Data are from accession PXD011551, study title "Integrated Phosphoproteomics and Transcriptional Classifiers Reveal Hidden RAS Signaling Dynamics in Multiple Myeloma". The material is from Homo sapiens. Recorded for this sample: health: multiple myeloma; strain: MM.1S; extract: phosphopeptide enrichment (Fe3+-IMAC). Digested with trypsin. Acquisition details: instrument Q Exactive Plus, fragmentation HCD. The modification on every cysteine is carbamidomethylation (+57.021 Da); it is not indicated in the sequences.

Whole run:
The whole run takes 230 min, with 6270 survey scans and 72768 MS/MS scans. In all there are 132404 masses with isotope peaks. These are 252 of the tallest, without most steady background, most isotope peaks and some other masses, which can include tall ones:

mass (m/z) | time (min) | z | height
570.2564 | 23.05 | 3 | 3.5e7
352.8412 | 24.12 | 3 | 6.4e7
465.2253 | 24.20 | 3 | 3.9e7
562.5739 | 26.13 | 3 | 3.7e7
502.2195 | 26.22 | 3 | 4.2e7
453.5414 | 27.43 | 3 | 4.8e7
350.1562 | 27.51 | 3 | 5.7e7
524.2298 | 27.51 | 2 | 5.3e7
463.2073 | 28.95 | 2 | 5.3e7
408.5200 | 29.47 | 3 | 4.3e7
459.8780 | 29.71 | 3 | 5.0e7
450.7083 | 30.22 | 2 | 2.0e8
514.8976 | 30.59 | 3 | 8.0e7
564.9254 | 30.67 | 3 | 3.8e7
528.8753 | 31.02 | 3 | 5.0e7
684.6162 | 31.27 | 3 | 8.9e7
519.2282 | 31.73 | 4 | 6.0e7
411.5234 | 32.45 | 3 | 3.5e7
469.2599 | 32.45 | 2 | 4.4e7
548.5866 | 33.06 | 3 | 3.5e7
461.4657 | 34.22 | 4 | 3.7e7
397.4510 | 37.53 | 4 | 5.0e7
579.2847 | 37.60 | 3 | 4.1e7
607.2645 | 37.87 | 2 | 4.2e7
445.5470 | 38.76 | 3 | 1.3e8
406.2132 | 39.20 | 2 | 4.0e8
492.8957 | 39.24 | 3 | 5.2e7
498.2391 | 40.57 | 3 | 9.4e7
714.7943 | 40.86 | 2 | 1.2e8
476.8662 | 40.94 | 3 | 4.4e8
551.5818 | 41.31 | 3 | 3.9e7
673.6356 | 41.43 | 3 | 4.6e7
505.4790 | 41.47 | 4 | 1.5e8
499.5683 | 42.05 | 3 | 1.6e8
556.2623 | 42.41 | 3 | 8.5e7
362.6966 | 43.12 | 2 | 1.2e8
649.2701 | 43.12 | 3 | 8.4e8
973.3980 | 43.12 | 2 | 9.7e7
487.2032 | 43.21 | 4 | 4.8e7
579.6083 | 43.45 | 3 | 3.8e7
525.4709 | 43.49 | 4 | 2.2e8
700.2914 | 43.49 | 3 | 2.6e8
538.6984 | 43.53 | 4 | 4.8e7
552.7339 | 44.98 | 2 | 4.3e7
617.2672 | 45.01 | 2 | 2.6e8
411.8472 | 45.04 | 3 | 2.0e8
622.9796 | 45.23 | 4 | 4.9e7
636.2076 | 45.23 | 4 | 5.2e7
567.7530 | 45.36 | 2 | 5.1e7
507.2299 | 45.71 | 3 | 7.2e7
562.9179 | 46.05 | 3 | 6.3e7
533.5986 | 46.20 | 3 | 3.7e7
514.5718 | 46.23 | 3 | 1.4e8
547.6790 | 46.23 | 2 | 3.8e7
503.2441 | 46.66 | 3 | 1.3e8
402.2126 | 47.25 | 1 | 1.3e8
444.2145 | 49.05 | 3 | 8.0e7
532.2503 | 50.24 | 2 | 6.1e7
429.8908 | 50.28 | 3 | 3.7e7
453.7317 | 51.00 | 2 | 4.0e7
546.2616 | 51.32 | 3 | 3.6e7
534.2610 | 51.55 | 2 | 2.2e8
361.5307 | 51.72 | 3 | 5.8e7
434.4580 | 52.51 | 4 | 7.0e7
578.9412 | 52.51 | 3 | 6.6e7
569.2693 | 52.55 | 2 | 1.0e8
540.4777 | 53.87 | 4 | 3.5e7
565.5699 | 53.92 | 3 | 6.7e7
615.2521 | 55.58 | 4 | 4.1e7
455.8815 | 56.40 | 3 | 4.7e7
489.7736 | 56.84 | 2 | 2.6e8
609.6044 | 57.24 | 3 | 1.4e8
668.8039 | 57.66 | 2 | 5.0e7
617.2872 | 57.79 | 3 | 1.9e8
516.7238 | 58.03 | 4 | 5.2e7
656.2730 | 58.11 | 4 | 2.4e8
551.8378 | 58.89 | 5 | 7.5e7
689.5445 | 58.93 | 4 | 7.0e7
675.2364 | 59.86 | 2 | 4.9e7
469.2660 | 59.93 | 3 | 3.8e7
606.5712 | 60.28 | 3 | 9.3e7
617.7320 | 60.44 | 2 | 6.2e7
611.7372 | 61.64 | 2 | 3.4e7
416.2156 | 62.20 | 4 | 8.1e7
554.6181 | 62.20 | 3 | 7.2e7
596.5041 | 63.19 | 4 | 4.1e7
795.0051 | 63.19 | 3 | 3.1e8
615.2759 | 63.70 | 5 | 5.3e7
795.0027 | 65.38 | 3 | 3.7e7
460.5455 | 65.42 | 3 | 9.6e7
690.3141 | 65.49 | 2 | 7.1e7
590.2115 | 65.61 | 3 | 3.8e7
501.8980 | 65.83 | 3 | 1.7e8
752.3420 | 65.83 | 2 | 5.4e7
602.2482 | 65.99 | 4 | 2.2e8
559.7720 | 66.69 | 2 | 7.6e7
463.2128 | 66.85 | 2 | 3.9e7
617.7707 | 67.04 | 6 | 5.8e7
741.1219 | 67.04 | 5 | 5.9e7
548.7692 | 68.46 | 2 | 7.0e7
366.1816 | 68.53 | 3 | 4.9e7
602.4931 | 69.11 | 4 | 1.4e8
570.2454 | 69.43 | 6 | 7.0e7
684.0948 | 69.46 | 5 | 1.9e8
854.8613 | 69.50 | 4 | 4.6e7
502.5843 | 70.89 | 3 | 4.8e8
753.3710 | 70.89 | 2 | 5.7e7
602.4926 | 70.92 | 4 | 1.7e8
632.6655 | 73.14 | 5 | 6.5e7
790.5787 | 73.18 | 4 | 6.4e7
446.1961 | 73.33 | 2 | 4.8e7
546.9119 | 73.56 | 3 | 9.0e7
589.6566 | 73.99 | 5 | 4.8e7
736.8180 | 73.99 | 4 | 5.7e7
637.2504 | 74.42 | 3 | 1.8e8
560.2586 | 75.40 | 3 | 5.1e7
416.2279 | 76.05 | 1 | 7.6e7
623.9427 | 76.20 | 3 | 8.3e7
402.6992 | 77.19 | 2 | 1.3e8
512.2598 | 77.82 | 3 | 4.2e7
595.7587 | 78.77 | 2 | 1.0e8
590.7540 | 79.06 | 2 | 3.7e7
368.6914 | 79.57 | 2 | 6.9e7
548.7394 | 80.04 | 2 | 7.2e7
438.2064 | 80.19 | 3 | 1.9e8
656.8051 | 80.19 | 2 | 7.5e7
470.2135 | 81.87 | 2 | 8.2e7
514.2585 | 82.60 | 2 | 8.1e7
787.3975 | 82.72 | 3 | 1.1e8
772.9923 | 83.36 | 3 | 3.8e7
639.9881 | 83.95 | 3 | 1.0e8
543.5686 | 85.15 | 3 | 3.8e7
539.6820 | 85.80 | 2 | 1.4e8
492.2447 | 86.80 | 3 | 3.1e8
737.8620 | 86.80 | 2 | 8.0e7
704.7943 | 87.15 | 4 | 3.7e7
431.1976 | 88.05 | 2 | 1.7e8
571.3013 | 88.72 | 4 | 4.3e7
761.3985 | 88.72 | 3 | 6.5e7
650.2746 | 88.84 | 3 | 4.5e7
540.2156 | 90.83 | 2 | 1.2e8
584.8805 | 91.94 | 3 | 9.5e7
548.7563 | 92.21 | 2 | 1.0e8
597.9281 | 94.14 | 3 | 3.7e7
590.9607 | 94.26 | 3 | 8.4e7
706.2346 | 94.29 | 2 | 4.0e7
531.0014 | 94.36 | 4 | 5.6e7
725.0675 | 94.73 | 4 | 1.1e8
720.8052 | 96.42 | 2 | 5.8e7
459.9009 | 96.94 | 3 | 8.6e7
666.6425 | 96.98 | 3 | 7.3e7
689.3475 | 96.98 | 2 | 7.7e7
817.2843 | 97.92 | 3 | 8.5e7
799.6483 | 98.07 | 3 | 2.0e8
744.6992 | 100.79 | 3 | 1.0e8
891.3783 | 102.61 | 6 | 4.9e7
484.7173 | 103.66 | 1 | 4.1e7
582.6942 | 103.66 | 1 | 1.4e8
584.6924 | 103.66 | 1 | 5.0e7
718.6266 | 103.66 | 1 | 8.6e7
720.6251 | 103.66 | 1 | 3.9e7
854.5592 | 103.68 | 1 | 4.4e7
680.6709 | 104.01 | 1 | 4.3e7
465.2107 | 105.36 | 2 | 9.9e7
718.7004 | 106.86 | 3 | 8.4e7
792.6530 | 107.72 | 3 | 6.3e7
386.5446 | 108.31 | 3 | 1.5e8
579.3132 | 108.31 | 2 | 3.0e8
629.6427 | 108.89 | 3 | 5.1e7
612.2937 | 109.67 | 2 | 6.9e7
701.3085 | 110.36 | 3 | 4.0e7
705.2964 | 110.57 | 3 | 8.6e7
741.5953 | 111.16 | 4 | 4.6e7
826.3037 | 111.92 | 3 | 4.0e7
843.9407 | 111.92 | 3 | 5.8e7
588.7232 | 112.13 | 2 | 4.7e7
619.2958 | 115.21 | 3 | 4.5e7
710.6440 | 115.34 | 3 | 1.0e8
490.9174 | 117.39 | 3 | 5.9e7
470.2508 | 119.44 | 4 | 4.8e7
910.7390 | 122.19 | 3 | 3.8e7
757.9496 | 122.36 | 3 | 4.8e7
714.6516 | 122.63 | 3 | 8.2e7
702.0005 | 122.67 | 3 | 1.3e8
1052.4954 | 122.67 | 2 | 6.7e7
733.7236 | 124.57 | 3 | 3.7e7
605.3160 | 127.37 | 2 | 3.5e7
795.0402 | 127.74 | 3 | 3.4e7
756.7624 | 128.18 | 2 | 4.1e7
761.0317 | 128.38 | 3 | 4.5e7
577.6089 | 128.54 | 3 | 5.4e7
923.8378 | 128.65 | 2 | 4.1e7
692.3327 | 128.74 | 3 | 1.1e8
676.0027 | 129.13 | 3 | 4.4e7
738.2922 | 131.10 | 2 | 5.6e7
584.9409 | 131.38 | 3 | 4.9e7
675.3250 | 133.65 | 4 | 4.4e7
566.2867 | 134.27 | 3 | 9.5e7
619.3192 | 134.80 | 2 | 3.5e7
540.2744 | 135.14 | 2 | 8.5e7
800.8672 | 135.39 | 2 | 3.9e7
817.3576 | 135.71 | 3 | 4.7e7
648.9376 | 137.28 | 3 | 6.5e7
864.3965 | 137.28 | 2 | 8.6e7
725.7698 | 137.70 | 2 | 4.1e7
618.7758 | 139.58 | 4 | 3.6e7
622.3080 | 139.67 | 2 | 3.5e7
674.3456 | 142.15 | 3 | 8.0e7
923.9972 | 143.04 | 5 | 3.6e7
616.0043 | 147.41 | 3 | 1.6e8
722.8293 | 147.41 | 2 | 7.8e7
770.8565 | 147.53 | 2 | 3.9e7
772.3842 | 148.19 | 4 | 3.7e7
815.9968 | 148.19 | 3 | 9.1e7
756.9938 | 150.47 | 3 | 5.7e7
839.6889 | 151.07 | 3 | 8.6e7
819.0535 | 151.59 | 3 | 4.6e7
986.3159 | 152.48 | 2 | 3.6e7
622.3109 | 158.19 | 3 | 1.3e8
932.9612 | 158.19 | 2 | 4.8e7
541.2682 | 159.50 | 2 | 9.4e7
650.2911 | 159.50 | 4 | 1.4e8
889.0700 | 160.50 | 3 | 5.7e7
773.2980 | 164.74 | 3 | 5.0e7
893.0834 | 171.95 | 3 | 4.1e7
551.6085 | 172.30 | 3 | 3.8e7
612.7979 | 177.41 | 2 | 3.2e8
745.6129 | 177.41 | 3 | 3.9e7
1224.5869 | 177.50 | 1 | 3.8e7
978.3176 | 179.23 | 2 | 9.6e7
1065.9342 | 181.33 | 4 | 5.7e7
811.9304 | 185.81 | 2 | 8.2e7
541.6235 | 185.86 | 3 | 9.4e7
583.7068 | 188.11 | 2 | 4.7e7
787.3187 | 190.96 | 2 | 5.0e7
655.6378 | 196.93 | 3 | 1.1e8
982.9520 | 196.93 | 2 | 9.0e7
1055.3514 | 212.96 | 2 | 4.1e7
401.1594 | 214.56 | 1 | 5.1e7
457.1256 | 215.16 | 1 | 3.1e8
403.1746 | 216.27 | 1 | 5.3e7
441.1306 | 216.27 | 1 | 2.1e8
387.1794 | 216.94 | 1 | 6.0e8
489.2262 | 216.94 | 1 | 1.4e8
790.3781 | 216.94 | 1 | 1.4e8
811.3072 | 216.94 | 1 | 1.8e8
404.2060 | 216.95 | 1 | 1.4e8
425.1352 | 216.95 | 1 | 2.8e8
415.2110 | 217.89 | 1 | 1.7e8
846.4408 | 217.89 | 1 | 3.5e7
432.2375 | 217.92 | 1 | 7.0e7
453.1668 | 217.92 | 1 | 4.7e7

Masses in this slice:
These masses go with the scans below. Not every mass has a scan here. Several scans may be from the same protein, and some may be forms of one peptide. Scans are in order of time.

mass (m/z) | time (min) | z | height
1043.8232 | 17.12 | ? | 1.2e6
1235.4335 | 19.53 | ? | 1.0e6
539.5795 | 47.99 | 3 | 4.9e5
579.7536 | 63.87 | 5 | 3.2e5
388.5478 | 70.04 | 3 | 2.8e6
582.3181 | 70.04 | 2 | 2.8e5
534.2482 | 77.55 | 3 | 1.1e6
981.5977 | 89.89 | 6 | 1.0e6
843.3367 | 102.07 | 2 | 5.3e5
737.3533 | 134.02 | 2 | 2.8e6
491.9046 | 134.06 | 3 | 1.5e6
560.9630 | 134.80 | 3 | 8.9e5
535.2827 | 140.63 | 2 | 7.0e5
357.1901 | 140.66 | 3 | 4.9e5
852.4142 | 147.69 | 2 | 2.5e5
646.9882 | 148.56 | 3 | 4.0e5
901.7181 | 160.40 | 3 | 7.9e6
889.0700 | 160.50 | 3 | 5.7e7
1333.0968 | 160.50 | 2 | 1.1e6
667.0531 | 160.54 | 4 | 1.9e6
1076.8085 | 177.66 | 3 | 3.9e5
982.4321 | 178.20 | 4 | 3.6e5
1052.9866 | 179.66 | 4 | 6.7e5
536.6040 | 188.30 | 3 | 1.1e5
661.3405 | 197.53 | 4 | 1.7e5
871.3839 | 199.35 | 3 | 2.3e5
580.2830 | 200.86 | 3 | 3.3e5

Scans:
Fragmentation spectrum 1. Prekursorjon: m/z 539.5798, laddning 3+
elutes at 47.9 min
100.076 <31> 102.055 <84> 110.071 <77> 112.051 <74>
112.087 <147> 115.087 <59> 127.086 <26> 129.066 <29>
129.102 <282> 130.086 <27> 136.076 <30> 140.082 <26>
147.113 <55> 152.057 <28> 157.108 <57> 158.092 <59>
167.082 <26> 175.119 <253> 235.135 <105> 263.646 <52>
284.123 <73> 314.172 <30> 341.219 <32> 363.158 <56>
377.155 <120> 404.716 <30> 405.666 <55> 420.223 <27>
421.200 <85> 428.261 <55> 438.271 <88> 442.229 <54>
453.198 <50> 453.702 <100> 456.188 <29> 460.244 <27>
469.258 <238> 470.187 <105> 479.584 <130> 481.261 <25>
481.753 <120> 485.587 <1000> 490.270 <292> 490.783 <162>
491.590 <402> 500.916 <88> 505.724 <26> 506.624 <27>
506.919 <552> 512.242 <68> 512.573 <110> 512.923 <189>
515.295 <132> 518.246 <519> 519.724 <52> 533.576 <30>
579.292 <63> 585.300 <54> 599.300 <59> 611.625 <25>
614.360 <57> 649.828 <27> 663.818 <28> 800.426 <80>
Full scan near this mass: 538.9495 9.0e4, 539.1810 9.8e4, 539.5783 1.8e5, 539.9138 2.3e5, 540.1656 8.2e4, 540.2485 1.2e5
Potential peptides:
1. RSRS[Phospho]GEGEVSGLM[Oxidation]R (0.75)
2. RS[Phospho]RSGEGEVSGLM[Oxidation]R (0.25)
Assigned peaks (first sequence):
- 175.119: y1
- 579.292: y5
- 284.123: b4++
- 377.155: b6++
- 405.666: b7++
- 470.187: b8++
- 519.724: b9++
- 157.108: y1-H2O
- 158.092: y1-NH3
- 428.261: y4-CH4SO
- 515.295: y5-CH4SO
- 614.360: y6-CH4SO
- 800.426: y8-CH4SO
- 469.258: b4-H3PO4
- 235.135: b4-H3PO4++
- 263.646: b5-H3PO4++
- 421.200: b8-H3PO4++
- 599.300: b12-H3PO4++
- 506.919: precursor-H3PO4+++
- 518.246: precursor-CH4SO+++
- 533.576: precursor-H2O+++
- 102.055: immonium E
- 112.087: immonium R-NH3

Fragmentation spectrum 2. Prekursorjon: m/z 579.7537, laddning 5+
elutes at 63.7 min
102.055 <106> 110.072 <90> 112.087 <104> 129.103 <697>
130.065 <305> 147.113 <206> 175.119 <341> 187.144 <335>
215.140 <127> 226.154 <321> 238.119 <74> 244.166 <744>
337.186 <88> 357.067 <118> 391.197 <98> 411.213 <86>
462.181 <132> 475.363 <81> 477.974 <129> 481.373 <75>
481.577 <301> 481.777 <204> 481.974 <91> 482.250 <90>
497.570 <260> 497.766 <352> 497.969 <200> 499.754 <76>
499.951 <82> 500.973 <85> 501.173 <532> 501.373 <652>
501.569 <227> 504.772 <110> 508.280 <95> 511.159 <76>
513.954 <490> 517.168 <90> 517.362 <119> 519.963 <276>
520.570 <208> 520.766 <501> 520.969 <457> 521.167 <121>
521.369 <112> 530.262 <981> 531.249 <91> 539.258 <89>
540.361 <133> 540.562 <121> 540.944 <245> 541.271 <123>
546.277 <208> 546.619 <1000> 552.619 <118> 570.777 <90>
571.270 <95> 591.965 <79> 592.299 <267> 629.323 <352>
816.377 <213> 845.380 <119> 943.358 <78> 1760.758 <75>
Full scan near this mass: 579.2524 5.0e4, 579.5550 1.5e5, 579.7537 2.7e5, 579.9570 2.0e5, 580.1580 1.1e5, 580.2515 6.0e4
Potential peptides: no peptide assigned

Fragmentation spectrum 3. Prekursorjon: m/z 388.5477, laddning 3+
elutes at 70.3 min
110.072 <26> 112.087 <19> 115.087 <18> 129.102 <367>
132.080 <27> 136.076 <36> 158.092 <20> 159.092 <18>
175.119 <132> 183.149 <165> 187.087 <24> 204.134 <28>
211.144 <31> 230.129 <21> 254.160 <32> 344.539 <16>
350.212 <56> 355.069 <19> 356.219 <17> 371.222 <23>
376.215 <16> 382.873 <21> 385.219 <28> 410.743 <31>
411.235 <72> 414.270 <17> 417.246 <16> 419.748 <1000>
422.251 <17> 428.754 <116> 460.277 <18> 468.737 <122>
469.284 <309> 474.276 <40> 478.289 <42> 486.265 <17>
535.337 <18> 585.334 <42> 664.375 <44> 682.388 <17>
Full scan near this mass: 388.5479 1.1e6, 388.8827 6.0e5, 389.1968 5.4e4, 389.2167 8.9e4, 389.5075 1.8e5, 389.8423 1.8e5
Potential peptides:
1. KVPRVS[Phospho]LER (0.99)
Assigned peaks:
- 175.119: y1
- 417.246: y3
- 468.737: y7++
- 158.092: y1-NH3
- 486.265: y4-H3PO4
- 585.334: y5-H3PO4
- 371.222: y6-H3PO4++
- 419.748: y7-H3PO4++
- 469.284: y8-H3PO4++
- 211.144: b2-NH3
- 382.873: precursor-NH3+++
- 254.160: int. PR
- 112.087: immonium R-NH3

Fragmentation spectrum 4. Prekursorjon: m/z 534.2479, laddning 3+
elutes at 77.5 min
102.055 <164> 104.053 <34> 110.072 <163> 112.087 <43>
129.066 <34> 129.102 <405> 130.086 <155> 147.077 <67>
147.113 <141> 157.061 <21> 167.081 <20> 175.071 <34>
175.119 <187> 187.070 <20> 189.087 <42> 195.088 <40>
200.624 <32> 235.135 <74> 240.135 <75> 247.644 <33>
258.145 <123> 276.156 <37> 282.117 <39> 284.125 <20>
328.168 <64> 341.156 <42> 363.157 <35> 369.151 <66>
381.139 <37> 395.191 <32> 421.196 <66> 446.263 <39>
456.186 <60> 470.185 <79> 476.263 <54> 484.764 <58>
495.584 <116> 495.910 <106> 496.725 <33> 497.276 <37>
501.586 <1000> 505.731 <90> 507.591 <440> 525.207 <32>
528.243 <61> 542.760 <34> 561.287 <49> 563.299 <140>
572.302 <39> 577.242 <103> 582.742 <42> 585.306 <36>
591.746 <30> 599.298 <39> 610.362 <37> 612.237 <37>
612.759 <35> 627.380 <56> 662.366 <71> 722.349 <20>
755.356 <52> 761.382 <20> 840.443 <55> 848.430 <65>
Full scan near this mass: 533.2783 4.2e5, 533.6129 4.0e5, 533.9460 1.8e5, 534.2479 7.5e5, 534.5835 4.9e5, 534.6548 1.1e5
Potential peptides:
1. RSRS[Phospho]GEGEVSGLMR (0.85)
2. RS[Phospho]RSGEGEVSGLMR (0.10)
Assigned peaks (first sequence):
- 175.119: y1
- 476.263: y4
- 563.299: y5
- 662.366: y6
- 848.430: y8
- 200.624: b3++
- 284.125: b4++
- 470.185: b8++
- 591.746: b11++
- 235.135: b4-H3PO4++
- 328.168: b6-H3PO4++
- 421.196: b8-H3PO4++
- 542.760: b11-H3PO4++
- 582.742: b11-H2O++
- 599.298: b12-H3PO4++
- 501.586: precursor-H3PO4+++
- 528.243: precursor-H2O+++
- 240.135: int. SGL-H2O
- 258.145: int. SGL
- 102.055: immonium E
- 104.053: immonium M
- 112.087: immonium R-NH3

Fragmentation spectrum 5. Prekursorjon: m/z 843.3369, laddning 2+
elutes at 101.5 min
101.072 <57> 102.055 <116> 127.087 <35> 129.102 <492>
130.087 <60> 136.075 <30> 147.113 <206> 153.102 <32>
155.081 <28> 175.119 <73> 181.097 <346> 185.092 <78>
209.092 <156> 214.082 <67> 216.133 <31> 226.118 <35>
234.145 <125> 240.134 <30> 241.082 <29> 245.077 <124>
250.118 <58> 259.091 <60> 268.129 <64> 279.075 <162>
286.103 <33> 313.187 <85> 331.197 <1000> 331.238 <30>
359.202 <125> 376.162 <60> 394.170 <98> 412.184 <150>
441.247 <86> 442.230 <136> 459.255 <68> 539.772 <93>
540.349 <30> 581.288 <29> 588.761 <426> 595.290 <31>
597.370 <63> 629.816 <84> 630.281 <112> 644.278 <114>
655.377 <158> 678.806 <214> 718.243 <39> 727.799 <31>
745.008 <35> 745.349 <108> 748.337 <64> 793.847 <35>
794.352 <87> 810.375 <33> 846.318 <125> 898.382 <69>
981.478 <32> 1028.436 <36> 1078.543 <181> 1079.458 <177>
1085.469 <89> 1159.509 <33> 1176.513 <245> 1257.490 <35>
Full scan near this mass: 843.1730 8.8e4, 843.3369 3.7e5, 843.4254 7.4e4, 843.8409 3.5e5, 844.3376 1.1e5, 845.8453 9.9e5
Potential peptides:
1. GSSPT[Phospho]PPCS[Phospho]PVQPSK (0.95)
Assigned peaks:
- 147.113: y1
- 234.145: y2
- 331.197: y3
- 459.255: y4
- 655.377: y6
- 1079.458: y9
- 1176.513: y10
- 588.761: y10++
- 727.799: y12++
- 129.102: y1-H2O
- 130.087: y1-NH3
- 216.133: y2-H2O
- 313.187: y3-H2O
- 441.247: y4-H2O
- 442.230: y4-NH3
- 981.478: y9-H3PO4
- 1078.543: y10-H3PO4
- 539.772: y10-H3PO4++
- 630.281: y11-H3PO4++
- 678.806: y12-H3PO4++
- 214.082: b3-H2O
- 412.184: b5-H3PO4
- 1257.490: b12-H3PO4
- 794.352: precursor-H3PO4++
- 185.092: int. SP
- 226.118: int. QP
- 279.075: int. PT[Phospho]
- 101.072: immonium Q

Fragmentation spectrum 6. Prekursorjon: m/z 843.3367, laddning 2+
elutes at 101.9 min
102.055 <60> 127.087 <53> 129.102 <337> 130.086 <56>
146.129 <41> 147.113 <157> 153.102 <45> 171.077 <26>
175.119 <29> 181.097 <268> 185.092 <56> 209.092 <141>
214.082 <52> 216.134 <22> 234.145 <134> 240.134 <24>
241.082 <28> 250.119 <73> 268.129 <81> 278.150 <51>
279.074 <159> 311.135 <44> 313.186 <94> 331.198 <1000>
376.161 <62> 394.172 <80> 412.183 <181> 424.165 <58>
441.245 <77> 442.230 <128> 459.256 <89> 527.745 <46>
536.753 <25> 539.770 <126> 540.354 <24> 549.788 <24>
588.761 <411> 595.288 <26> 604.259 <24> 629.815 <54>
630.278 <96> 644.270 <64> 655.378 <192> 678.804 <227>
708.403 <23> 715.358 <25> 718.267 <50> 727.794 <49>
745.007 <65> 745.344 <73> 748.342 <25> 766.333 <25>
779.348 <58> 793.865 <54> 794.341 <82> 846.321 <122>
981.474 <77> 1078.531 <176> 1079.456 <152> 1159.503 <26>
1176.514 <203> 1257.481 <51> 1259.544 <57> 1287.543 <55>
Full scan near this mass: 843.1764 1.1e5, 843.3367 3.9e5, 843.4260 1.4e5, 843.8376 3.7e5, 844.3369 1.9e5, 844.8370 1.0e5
The same precursor as scan 5 and at about the same time. Shared peaks include that scan's y2, y3, y4, y6, y9, y10, y10++ and y12++.
Potential peptides:
1. GSSPT[Phospho]PPCS[Phospho]PVQPSK (0.99)
Assigned peaks:
- 147.113: y1
- 234.145: y2
- 331.198: y3
- 459.256: y4
- 655.378: y6
- 1079.456: y9
- 1176.514: y10
- 588.761: y10++
- 727.794: y12++
- 129.102: y1-H2O
- 130.086: y1-NH3
- 216.134: y2-H2O
- 313.186: y3-H2O
- 441.245: y4-H2O
- 442.230: y4-NH3
- 981.474: y9-H3PO4
- 1078.531: y10-H3PO4
- 539.770: y10-H3PO4++
- 1259.544: y11-H3PO4
- 630.278: y11-H3PO4++
- 678.804: y12-H3PO4++
- 214.082: b3-H2O
- 311.135: b4-H2O
- 412.183: b5-H3PO4
- 794.341: precursor-H3PO4++
- 185.092: int. SP
- 279.074: int. PT[Phospho]
- 718.267: int. PPCS[Phospho]PV

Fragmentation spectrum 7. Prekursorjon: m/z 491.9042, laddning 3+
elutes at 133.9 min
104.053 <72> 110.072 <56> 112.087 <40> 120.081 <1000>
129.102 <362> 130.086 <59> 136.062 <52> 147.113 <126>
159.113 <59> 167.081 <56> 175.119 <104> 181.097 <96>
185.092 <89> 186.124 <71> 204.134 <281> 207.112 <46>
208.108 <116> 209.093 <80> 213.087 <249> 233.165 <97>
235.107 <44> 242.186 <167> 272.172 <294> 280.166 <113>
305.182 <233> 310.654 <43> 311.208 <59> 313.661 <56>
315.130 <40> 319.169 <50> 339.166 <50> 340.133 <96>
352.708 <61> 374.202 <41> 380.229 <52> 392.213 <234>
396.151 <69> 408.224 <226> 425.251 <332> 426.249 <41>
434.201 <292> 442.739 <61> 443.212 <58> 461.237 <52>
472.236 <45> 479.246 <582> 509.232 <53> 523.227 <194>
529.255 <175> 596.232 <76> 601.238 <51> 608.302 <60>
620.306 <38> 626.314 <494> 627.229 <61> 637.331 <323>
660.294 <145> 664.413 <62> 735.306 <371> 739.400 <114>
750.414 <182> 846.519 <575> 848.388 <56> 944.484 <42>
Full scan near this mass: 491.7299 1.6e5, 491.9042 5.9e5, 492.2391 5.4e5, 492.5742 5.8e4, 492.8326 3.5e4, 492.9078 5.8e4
Potential peptides:
1. KLS[Phospho]NPDIFSSTGK (0.99)
Assigned peaks:
- 147.113: y1
- 204.134: y2
- 305.182: y3
- 392.213: y4
- 479.246: y5
- 626.314: y6
- 313.661: y6++
- 739.400: y7
- 242.186: b2
- 523.227: b4
- 735.306: b6
- 848.388: b7
- 129.102: y1-H2O
- 130.086: y1-NH3
- 186.124: y2-H2O
- 374.202: y4-H2O
- 461.237: y5-H2O
- 608.302: y6-H2O
- 311.208: b3-H3PO4
- 425.251: b4-H3PO4
- 637.331: b6-H3PO4
- 319.169: b6-H3PO4++
- 750.414: b7-H3PO4
- 185.092: int. PD-CO
- 207.112: int. FS-CO
- 213.087: int. PD
- 235.107: int. FS
- 120.081: immonium F

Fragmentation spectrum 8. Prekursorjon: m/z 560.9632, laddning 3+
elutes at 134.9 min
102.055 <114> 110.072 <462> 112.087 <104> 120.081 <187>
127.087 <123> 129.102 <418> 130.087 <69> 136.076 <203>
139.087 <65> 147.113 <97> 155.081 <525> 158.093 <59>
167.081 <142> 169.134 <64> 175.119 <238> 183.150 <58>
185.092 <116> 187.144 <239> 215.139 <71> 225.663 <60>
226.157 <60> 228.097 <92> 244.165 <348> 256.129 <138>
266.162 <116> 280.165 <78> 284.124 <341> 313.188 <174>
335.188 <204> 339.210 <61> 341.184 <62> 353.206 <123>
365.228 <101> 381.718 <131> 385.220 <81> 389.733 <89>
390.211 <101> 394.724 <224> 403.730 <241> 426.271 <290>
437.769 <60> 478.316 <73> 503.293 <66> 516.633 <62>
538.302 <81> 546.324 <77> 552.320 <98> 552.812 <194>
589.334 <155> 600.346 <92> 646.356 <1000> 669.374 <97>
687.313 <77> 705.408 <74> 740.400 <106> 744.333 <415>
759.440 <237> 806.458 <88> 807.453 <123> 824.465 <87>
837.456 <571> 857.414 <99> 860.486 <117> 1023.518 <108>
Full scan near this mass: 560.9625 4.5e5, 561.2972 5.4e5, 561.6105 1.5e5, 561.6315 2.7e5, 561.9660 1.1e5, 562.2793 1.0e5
Potential peptides:
1. HKVISGTTLGYLS[Phospho]PK (0.99)
Assigned peaks:
- 147.113: y1
- 244.165: y2
- 687.313: y5
- 744.333: y6
- 857.414: y7
- 266.162: b2
- 365.228: b3
- 478.316: b4
- 824.465: b8
- 129.102: y1-H2O
- 130.087: y1-NH3
- 226.157: y2-H2O
- 313.188: y3-H3PO4
- 426.271: y4-H3PO4
- 589.334: y5-H3PO4
- 646.356: y6-H3PO4
- 759.440: y7-H3PO4
- 860.486: y8-H3PO4
- 705.408: b7-H2O
- 353.206: b7-H2O++
- 806.458: b8-H2O
- 403.730: b8-H2O++
- 187.144: int. TL-CO
- 215.139: int. TL
- 110.072: immonium H
- 136.076: immonium Y

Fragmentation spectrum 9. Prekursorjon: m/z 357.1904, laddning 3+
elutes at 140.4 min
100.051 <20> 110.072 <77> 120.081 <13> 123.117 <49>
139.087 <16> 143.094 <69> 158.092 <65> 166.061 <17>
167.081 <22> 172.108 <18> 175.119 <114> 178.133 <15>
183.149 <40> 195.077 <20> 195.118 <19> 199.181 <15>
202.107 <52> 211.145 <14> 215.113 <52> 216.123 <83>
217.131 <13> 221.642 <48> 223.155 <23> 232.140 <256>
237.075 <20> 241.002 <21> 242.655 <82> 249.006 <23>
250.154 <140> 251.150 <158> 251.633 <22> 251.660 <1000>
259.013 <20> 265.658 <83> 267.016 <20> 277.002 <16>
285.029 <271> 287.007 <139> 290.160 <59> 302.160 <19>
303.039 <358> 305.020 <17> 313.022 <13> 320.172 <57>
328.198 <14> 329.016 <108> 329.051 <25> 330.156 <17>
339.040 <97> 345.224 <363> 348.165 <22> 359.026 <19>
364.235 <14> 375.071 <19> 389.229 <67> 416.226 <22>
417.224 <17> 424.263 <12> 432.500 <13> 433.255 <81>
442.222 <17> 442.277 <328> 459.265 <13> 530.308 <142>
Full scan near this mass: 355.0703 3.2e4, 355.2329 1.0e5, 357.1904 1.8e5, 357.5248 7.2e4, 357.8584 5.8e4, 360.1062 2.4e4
Potential peptides:
1. LHLS[Phospho]PPLGR (0.99)
Assigned peaks:
- 175.119: y1
- 232.140: y2
- 345.224: y3
- 442.277: y4
- 221.642: y4++
- 251.150: b2
- 364.235: b3
- 158.092: y1-NH3
- 215.113: y2-NH3
- 328.198: y3-NH3
- 433.255: b4-H3PO4
- 217.131: b4-H3PO4++
- 530.308: b5-H3PO4
- 265.658: b5-H3PO4++
- 223.155: a2
- 110.072: immonium H

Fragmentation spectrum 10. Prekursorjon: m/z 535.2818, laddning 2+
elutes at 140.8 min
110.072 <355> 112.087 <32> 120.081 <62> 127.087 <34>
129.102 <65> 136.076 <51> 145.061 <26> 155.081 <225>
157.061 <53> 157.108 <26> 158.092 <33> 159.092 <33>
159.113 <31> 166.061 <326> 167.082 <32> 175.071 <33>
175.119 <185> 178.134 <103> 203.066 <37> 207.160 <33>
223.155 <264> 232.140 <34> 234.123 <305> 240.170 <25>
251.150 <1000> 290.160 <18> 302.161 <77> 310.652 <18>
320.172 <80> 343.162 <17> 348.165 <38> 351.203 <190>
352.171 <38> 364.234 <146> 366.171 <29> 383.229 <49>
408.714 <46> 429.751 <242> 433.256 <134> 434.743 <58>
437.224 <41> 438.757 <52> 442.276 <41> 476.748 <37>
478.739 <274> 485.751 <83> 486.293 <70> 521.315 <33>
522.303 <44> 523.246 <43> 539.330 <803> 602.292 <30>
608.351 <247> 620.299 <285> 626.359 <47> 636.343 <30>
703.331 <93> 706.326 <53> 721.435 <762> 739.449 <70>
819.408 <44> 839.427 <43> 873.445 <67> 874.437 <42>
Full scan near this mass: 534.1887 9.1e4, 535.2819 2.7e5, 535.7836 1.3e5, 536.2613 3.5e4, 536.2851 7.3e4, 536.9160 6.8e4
The same neutral mass as scan 9, at another charge and at about the same time. The peaks in common include scan 9's b2, b3, y1, y2 and y4.
Potential peptides:
1. LHLS[Phospho]PPLGR (0.99)
Assigned peaks:
- 175.119: y1
- 232.140: y2
- 442.276: y4
- 539.330: y5
- 706.326: y6
- 819.408: y7
- 478.739: y8++
- 251.150: b2
- 364.234: b3
- 157.108: y1-H2O
- 158.092: y1-NH3
- 522.303: y5-NH3
- 608.351: y6-H3PO4
- 721.435: y7-H3PO4
- 429.751: y8-H3PO4++
- 433.256: b4-H3PO4
- 223.155: a2
- 486.293: precursor-H3PO4++
- 110.072: immonium H
- 112.087: immonium R-NH3

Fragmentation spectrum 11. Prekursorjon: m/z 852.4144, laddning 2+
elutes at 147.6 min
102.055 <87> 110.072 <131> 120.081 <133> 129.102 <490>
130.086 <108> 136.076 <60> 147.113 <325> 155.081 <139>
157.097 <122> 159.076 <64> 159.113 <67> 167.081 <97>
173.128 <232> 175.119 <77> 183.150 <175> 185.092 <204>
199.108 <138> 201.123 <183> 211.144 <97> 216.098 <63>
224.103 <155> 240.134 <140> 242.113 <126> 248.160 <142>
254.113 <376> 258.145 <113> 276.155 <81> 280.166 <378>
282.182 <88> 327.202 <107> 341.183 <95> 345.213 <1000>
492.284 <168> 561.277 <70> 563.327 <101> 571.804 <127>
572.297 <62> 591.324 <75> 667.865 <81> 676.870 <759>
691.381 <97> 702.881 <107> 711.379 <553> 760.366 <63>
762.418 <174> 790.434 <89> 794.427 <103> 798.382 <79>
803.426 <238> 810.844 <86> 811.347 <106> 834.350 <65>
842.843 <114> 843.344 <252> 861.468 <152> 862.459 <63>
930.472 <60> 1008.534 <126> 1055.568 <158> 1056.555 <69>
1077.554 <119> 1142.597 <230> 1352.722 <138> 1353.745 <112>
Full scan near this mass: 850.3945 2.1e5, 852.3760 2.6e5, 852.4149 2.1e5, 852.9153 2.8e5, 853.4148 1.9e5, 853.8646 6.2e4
Potential peptides:
1. SPS[Phospho]PLSGHVAQAFPTK (0.99)
Assigned peaks:
- 147.113: y1
- 248.160: y2
- 345.213: y3
- 492.284: y4
- 563.327: y5
- 691.381: y6
- 762.418: y7
- 861.468: y8
- 1055.568: y10
- 1142.597: y11
- 571.804: y11++
- 1352.722: y13
- 676.870: y13++
- 760.366: y14++
- 185.092: b2
- 843.344: b8
- 129.102: y1-H2O
- 130.086: y1-NH3
- 327.202: y3-H2O
- 667.865: y13-H2O++
- 711.379: y14-H3PO4++
- 167.081: b2-H2O
- 254.113: b3-H3PO4
- 157.097: a2
- 803.426: precursor-H3PO4++
- 173.128: int. LS-CO
- 183.150: int. PL-CO
- 199.108: int. PT
- 201.123: int. LS
- 211.144: int. PL
- 240.134: int. LSG-H2O
- 258.145: int. LSG
- 591.324: int. PLSGHV
- 110.072: immonium H
- 120.081: immonium F

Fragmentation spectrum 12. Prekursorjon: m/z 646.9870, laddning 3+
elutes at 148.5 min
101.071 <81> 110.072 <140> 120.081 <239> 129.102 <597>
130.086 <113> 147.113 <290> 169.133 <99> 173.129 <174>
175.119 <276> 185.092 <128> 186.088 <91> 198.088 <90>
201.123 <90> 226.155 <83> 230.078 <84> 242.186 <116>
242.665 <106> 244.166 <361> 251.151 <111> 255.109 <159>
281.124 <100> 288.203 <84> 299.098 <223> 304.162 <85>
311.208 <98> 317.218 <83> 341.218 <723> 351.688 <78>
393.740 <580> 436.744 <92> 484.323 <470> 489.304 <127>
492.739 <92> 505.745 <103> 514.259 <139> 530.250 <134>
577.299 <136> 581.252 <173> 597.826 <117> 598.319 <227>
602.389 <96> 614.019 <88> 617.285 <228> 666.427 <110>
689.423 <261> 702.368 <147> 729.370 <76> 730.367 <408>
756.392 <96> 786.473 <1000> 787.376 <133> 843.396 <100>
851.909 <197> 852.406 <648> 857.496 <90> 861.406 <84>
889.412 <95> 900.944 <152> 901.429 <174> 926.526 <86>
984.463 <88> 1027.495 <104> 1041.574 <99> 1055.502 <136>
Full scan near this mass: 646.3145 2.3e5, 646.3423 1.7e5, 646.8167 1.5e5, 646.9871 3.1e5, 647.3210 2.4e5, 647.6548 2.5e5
Potential peptides:
1. MRNQSLGQS[Phospho]APSLTAGLK (0.99)
Assigned peaks:
- 147.113: y1
- 317.218: y3
- 489.304: y5
- 602.389: y6
- 689.423: y7
- 786.473: y8
- 393.740: y8++
- 530.250: b4
- 617.285: b5
- 730.367: b6
- 129.102: y1-H2O
- 130.086: y1-NH3
- 242.186: y2-H2O
- 926.526: y10-H3PO4
- 984.463: b9-H3PO4
- 492.739: b9-H3PO4++
- 1055.502: b10-H3PO4
- 702.368: a6
- 101.071: immonium Q

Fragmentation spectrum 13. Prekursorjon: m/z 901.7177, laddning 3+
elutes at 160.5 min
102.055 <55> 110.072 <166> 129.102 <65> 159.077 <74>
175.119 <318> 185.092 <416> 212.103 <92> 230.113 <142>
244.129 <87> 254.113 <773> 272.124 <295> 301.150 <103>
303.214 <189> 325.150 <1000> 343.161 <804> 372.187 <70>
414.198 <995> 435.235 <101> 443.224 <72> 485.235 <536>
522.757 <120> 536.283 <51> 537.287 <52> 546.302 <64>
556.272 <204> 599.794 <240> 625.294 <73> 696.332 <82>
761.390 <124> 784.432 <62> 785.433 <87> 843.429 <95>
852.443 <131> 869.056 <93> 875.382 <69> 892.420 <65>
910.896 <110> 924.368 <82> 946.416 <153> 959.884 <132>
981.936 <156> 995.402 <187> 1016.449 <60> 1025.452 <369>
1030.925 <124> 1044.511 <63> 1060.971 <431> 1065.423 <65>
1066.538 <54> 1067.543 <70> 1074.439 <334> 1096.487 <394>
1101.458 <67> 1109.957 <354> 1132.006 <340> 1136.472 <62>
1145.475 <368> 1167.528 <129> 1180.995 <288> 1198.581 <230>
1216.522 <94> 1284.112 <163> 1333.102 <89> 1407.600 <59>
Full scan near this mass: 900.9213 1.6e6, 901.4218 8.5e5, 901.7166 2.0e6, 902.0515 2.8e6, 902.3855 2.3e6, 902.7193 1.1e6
Potential peptides:
1. AASAAAAS[Phospho]AAAASAASGS[Phospho]PGPGEGSAGGEKR (0.40)
2. AASAAAASAAAASAAS[Phospho]GS[Phospho]PGPGEGSAGGEKR (0.20)
3. AASAAAAS[Phospho]AAAASAAS[Phospho]GSPGPGEGSAGGEKR (0.10)
4. AASAAAASAAAAS[Phospho]AASGS[Phospho]PGPGEGSAGGEKR (0.10)
5. none of these (0.20)
Assigned peaks (first sequence):
- 175.119: y1
- 303.214: y2
- 546.302: y5
- 761.390: y8
- 1044.511: y11
- 522.757: y11++
- 1198.581: y13
- 599.794: y13++
- 230.113: b3
- 301.150: b4
- 372.187: b5
- 443.224: b6
- 212.103: b3-H2O
- 1407.600: b18-H3PO4
- 869.056: precursor-H3PO4+++
- 102.055: immonium E

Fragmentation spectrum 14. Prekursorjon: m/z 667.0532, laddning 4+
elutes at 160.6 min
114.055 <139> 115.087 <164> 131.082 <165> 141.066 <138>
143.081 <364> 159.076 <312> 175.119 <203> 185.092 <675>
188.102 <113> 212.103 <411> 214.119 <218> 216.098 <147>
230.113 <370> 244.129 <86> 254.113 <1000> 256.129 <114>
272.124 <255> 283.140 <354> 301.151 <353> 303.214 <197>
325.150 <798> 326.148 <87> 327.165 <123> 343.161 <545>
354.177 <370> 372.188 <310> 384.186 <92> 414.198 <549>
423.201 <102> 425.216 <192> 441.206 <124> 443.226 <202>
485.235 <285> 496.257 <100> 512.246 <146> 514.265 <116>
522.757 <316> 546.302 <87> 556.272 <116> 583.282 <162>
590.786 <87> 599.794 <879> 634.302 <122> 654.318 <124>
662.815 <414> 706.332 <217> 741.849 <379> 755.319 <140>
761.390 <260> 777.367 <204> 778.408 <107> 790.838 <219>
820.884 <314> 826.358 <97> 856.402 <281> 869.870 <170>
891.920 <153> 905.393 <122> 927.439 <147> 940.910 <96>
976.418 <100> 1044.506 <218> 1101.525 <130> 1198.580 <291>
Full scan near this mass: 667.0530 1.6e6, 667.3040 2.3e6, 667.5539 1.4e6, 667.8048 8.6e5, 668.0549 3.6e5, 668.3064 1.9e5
Potential peptides:
1. [Acetyl]-AASAAAASAAAASAASGS[Phospho]PGPGEGSAGGEKR (0.99)
Assigned peaks:
- 175.119: y1
- 303.214: y2
- 546.302: y5
- 761.390: y8
- 1044.506: y11
- 522.757: y11++
- 1101.525: y12
- 1198.580: y13
- 599.794: y13++
- 755.319: y16++
- 790.838: y17++
- 826.358: y18++
- 869.870: y19++
- 905.393: y20++
- 940.910: y21++
- 114.055: b1
- 185.092: b2
- 272.124: b3
- 343.161: b4
- 414.198: b5
- 485.235: b6
- 556.272: b7
- 590.786: y13-H2O++
- 634.302: y14-H3PO4++
- 662.815: y15-H3PO4++
- 706.332: y16-H3PO4++
- 741.849: y17-H3PO4++
- 777.367: y18-H3PO4++
- 820.884: y19-H3PO4++
- 891.920: y21-H3PO4++
- 254.113: b3-H2O
- 325.150: b4-H2O
- 244.129: a3
- 115.087: int. AA-CO
- 131.082: int. AS-CO
- 141.066: int. AS-H2O
- 143.081: int. AA
- 159.076: int. AS
- 212.103: int. GPG
- 214.119: int. AAA
- 216.098: int. ASG
- 230.113: int. ASA
- 301.151: int. ASAA
- 372.188: int. GGEK

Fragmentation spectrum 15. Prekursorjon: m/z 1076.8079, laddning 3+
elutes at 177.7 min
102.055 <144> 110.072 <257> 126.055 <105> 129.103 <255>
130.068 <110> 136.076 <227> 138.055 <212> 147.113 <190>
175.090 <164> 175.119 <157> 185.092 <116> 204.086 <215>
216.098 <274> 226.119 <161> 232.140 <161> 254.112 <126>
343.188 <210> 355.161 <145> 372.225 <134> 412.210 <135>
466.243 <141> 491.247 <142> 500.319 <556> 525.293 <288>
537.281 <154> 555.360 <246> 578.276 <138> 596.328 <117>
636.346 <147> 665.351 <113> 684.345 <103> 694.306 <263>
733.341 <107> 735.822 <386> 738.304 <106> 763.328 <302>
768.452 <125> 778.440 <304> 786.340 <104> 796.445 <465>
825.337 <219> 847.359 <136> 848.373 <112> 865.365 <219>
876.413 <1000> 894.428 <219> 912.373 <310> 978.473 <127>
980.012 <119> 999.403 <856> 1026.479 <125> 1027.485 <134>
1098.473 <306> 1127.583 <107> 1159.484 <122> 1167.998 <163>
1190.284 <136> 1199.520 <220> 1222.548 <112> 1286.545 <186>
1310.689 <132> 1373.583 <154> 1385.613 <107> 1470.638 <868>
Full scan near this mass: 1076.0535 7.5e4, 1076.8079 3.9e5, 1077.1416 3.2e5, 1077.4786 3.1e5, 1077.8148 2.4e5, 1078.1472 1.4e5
Potential peptides:
1. RWS[Phospho]LASLPSSGYGTNTPSSTVSSSCSSQEK (0.99)
Assigned peaks:
- 147.113: y1
- 491.247: y4
- 578.276: y5
- 738.304: y6
- 825.337: y7
- 912.373: y8
- 999.403: y9
- 1098.473: y10
- 1199.520: y11
- 1286.545: y12
- 1373.583: y13
- 1470.638: y14
- 735.822: y14++
- 786.340: y15++
- 1167.998: y23++
- 343.188: b2
- 694.306: b5
- 894.428: b7
- 1222.548: b11
- 1385.613: b12
- 129.103: y1-H2O
- 130.068: y2-NH3++
- 1159.484: y23-NH3++
- 412.210: b3-H3PO4
- 525.293: b4-H3PO4
- 596.328: b5-H3PO4
- 763.328: b6-H2O
- 796.445: b7-H3PO4
- 876.413: b7-H2O
- 185.092: int. PS
- 216.098: int. TN
- 102.055: immonium E
- 136.076: immonium Y

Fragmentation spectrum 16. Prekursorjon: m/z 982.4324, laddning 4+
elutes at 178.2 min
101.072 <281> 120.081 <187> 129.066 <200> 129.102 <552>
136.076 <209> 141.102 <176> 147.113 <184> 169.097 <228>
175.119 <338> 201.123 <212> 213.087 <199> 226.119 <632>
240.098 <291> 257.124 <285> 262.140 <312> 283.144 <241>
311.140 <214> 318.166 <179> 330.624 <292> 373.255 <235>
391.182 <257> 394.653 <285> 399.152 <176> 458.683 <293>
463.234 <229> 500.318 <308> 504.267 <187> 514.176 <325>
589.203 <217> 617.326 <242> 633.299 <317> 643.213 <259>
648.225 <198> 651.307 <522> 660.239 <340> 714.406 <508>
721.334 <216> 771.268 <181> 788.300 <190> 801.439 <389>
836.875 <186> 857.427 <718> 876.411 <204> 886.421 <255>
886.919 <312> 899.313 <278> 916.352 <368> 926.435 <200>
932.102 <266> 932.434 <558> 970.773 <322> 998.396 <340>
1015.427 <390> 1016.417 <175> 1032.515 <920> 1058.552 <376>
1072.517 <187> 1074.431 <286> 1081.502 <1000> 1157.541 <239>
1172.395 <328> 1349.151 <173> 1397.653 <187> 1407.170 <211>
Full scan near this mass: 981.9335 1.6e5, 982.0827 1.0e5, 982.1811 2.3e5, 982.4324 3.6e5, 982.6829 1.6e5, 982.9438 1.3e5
Potential peptides:
1. QENCGAQQVPAGPGTST[Phospho]PPSS[Phospho]PVRTCGPLTDEDVVR with an M+2 precursor (0.35)
2. QENCGAQQVPAGPGTS[Phospho]TPPSS[Phospho]PVRTCGPLTDEDVVR with an M+2 precursor (0.15)
3. QENCGAQQVPAGPGT[Phospho]STPPSS[Phospho]PVRTCGPLTDEDVVR with an M+2 precursor (0.15)
4. QENCGAQQVPAGPGTST[Phospho]PPS[Phospho]SPVRTCGPLTDEDVVR with an M+2 precursor (0.10)
5. none of these (0.25)
Assigned peaks (first sequence):
- 175.119: y1
- 373.255: y3
- 617.326: y5
- 857.427: y15++
- 1081.502: y19++
- 721.334: y19+++
- 970.773: y27+++
- 589.203: b5
- 660.239: b6
- 788.300: b7
- 916.352: b8
- 1015.427: b9
- 1032.515: y19-H3PO4++
- 240.098: b2-H2O
- 514.176: b4-H2O
- 643.213: b6-NH3
- 771.268: b7-NH3
- 998.396: b9-NH3
- 101.072: a1
- 226.119: int. PAG
- 257.124: int. GAQ

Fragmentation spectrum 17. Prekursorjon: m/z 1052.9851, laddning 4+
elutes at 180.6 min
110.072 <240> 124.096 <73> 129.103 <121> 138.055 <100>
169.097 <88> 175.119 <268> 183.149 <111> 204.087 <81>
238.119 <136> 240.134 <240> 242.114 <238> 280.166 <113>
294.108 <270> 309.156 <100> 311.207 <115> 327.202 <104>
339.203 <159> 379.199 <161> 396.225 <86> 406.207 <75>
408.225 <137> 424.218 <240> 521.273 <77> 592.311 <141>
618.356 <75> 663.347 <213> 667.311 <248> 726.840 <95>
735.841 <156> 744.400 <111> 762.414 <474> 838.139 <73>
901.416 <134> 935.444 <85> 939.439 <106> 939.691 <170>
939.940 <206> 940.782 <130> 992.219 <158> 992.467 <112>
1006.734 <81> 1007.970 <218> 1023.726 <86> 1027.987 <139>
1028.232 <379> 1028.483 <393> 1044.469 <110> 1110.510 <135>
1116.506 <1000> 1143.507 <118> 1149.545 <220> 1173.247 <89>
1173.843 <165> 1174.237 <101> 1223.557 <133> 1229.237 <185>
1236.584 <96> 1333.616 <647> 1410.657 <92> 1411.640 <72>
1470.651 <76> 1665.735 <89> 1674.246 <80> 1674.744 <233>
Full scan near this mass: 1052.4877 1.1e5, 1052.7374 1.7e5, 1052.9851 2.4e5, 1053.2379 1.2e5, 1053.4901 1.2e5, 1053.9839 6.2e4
Potential peptides:
1. S[Phospho]GIGDRPLQDLSNTSFVSNNTAESENKSEDLSSERTSR with an M+1 precursor (0.35)
2. none of these (0.65)
Assigned peaks:
- 175.119: y1
- 240.134: b3-H3PO4
- 1028.232: precursor-H3PO4++++
- 1028.483: precursor-H3PO4++++ isotope

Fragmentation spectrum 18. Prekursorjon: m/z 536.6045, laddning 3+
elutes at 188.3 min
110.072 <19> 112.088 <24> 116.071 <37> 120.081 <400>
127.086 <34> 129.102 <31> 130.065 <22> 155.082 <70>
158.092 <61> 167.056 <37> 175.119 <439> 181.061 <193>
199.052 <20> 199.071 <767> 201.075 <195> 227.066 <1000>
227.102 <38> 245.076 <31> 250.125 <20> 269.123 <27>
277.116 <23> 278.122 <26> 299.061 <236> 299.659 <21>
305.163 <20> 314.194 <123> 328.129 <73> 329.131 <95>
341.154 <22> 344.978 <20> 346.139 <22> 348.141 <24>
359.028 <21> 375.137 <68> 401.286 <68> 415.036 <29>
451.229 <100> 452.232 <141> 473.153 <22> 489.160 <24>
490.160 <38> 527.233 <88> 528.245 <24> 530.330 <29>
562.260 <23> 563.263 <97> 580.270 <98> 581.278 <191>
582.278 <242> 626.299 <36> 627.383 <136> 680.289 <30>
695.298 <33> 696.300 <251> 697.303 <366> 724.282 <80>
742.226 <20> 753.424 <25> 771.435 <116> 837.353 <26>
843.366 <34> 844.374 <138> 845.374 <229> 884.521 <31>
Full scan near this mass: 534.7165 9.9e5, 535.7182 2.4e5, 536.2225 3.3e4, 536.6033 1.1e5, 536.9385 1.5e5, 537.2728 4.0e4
Potential peptides:
1. DRS[Phospho]WVIGSPEILR (0.99)
Assigned peaks:
- 175.119: y1
- 401.286: y3
- 530.330: y4
- 627.383: y5
- 314.194: y5++
- 771.435: y7
- 884.521: y8
- 724.282: b5
- 158.092: y1-NH3
- 753.424: y7-H2O
- 341.154: b3-H3PO4
- 527.233: b4-H3PO4
- 626.299: b5-H3PO4
- 112.088: immonium R-NH3

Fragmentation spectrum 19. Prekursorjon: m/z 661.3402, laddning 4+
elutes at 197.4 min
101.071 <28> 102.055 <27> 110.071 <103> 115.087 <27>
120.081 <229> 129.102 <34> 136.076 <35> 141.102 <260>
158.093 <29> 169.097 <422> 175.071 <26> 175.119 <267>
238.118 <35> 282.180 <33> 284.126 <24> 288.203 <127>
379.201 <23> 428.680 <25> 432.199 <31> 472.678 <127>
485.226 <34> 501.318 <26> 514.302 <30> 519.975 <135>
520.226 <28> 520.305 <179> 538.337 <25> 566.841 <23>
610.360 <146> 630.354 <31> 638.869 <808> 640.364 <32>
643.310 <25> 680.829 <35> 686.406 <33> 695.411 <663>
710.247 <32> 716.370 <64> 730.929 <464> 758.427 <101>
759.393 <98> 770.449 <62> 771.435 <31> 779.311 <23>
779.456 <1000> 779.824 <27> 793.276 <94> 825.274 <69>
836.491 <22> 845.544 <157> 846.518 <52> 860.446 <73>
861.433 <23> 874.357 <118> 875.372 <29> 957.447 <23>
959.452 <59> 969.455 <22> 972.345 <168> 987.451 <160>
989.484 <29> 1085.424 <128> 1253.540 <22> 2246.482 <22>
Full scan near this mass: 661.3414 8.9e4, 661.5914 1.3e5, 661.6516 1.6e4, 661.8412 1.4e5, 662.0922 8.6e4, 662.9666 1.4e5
Potential peptides:
1. DSS[Phospho]PSRDFLPALGSMRPPIIIHR (0.55)
2. DS[Phospho]SPSRDFLPALGSMRPPIIIHR (0.35)
3. DSSPS[Phospho]RDFLPALGSMRPPIIIHR (0.10)
Assigned peaks (first sequence):
- 175.119: y1
- 538.337: y4
- 845.544: y7
- 501.318: y8++
- 566.841: y9++
- 610.360: y10++
- 638.869: y11++
- 695.411: y12++
- 730.929: y13++
- 779.456: y14++
- 519.975: y14+++
- 758.427: y20+++
- 710.247: b6
- 825.274: b7
- 972.345: b8
- 1085.424: b9
- 1253.540: b11
- 158.093: y1-NH3
- 630.354: y11-NH3++
- 686.406: y12-H2O++
- 770.449: y14-H2O++
- 874.357: b8-H3PO4
- 987.451: b9-H3PO4
- 175.071: a2
- 141.102: int. PA-CO
- 169.097: int. PA
- 282.180: int. LPA
- 432.199: int. GSMR
- 716.370: int. PSRDFL
- 110.071: immonium H
- 120.081: immonium F
- 520.305: y14+++ isotope

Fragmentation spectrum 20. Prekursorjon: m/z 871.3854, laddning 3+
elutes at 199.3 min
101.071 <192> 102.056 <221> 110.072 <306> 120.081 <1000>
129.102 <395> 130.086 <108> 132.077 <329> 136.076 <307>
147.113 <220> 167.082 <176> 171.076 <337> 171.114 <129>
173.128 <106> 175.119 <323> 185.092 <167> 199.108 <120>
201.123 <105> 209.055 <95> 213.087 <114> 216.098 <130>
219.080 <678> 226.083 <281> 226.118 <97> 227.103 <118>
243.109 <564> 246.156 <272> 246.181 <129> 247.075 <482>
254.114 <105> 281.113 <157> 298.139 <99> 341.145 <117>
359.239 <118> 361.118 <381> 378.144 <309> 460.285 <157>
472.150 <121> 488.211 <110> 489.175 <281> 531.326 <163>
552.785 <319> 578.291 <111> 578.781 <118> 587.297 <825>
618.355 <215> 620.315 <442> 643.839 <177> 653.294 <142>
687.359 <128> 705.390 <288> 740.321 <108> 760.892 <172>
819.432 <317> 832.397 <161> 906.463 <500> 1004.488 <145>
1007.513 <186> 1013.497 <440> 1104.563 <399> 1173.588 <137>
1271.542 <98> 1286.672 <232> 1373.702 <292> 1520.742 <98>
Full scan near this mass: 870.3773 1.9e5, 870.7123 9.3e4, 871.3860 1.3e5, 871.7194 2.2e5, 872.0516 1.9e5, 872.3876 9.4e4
Potential peptides:
1. DMNQPSSSFFSIS[Phospho]PTSNSSATIAR (0.99)
Assigned peaks:
- 175.119: y1
- 246.156: y2
- 359.239: y3
- 460.285: y4
- 531.326: y5
- 618.355: y6
- 705.390: y7
- 819.432: y8
- 906.463: y9
- 1007.513: y10
- 1104.563: y11
- 552.785: y11++
- 247.075: b2
- 361.118: b3
- 489.175: b4
- 1173.588: y12-H3PO4
- 587.297: y12-H3PO4++
- 1286.672: y13-H3PO4
- 643.839: y13-H3PO4++
- 1373.702: y14-H3PO4
- 687.359: y14-H3PO4++
- 760.892: y15-H3PO4++
- 1013.497: y20-H3PO4++
- 472.150: b4-NH3
- 219.080: a2
- 167.082: int. PS-H2O
- 171.114: int. PT-CO
- 173.128: int. SI-CO
- 185.092: int. PS
- 199.108: int. PT
- 201.123: int. SI
- 226.118: int. QP
- 243.109: int. NQ
- 378.144: int. IS[Phospho]P
- 653.294: int. PSSSFF
- 101.071: immonium Q
- 120.081: immonium F

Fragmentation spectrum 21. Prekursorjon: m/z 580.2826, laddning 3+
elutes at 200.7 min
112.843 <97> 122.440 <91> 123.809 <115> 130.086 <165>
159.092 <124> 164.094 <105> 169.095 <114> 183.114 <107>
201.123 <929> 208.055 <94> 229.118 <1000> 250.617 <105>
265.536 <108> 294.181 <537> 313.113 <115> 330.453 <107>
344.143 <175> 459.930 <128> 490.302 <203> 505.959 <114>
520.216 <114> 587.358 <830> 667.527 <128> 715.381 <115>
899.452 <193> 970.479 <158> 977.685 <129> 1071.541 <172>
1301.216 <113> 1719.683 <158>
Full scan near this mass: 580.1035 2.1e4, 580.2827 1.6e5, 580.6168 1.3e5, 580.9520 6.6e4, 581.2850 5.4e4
Potential peptides:
1. LDLDLTADS[Phospho]QPPVFK (0.80)
2. LDLDLT[Phospho]ADSQPPVFK (0.10)
Assigned peaks (first sequence):
- 294.181: y2
- 490.302: y4
- 587.358: y5
- 229.118: b2
- 130.086: y1-NH3
- 899.452: y8-H3PO4
- 1071.541: y10-H3PO4
- 201.123: a2
- 344.143: int. DLD

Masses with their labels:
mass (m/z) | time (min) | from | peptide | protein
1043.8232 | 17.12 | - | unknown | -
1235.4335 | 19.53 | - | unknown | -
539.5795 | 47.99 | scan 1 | RSRS[Phospho]GEGEVSGLM[Oxidation]R (site uncertain) | TRIM28
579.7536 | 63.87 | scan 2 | unknown | -
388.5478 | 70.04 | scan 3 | KVPRVS[Phospho]LER | TRIM28
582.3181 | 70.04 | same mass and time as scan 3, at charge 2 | KVPRVS[Phospho]LER | TRIM28
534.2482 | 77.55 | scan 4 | RSRS[Phospho]GEGEVSGLMR (site uncertain) | TRIM28
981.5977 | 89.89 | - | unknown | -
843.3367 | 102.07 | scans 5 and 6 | GSSPT[Phospho]PPCS[Phospho]PVQPSK | STAU2
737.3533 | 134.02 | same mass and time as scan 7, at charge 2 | KLS[Phospho]NPDIFSSTGK | MAST2
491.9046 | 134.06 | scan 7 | KLS[Phospho]NPDIFSSTGK | MAST2
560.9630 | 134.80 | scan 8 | HKVISGTTLGYLS[Phospho]PK | STAU2
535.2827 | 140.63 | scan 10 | LHLS[Phospho]PPLGR | MAST2
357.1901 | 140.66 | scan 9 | LHLS[Phospho]PPLGR | MAST2
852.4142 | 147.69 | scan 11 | SPS[Phospho]PLSGHVAQAFPTK | MAST2
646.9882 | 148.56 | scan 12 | MRNQSLGQS[Phospho]APSLTAGLK | MAST2
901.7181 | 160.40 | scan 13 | AASAAAAS[Phospho]AAAASAASGS[Phospho]PGPGEGSAGGEKR (only a guess) | TRIM28, if the peptide is right
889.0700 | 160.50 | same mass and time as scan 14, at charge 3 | [Acetyl]-AASAAAASAAAASAASGS[Phospho]PGPGEGSAGGEKR | TRIM28
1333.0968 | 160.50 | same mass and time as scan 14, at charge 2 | [Acetyl]-AASAAAASAAAASAASGS[Phospho]PGPGEGSAGGEKR | TRIM28
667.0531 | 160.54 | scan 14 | [Acetyl]-AASAAAASAAAASAASGS[Phospho]PGPGEGSAGGEKR | TRIM28
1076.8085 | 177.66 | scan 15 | RWS[Phospho]LASLPSSGYGTNTPSSTVSSSCSSQEK | MAST2 (or a close relative)
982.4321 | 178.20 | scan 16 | QENCGAQQVPAGPGTST[Phospho]PPSS[Phospho]PVRTCGPLTDEDVVR with an M+2 precursor (only a guess) | DUS3L, if the peptide is right
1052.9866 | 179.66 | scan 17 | S[Phospho]GIGDRPLQDLSNTSFVSNNTAESENKSEDLSSERTSR with an M+1 precursor (only a guess) | -
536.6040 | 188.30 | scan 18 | DRS[Phospho]WVIGSPEILR | MAST2
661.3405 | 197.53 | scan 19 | DSS[Phospho]PSRDFLPALGSMRPPIIIHR (site uncertain) | MAST2
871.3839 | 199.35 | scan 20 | DMNQPSSSFFSIS[Phospho]PTSNSSATIAR | STAU2
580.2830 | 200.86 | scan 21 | LDLDLTADS[Phospho]QPPVFK (site uncertain) | TRIM28

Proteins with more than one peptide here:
- Scans 1, 3, 4, 14 and 21: 4 peptides of Transcription intermediary factor 1-beta (TRIM28, Q13263). These scans cover residues 2-32 and 470-507 of its 835 residues. Scan 13 may belong here too.
- Scans 5, 6, 8 and 20: 3 peptides of Double-stranded RNA-binding protein Staufen homolog 2 (STAU2, Q9NUL3). These scans cover residues 428-466 and 484-498 of its 570 residues.
- Scans 7, 9, 10, 11, 12, 15, 18 and 19: 7 peptides of Microtubule-associated serine/threonine-protein kinase 2 (MAST2, Q6P0Q8). These scans cover residues 72-84, 140-157, 228-257, 893-905, 1087-1109 and 1362-1386 of its 1798 residues. 1 of the peptides could also come from a close relative.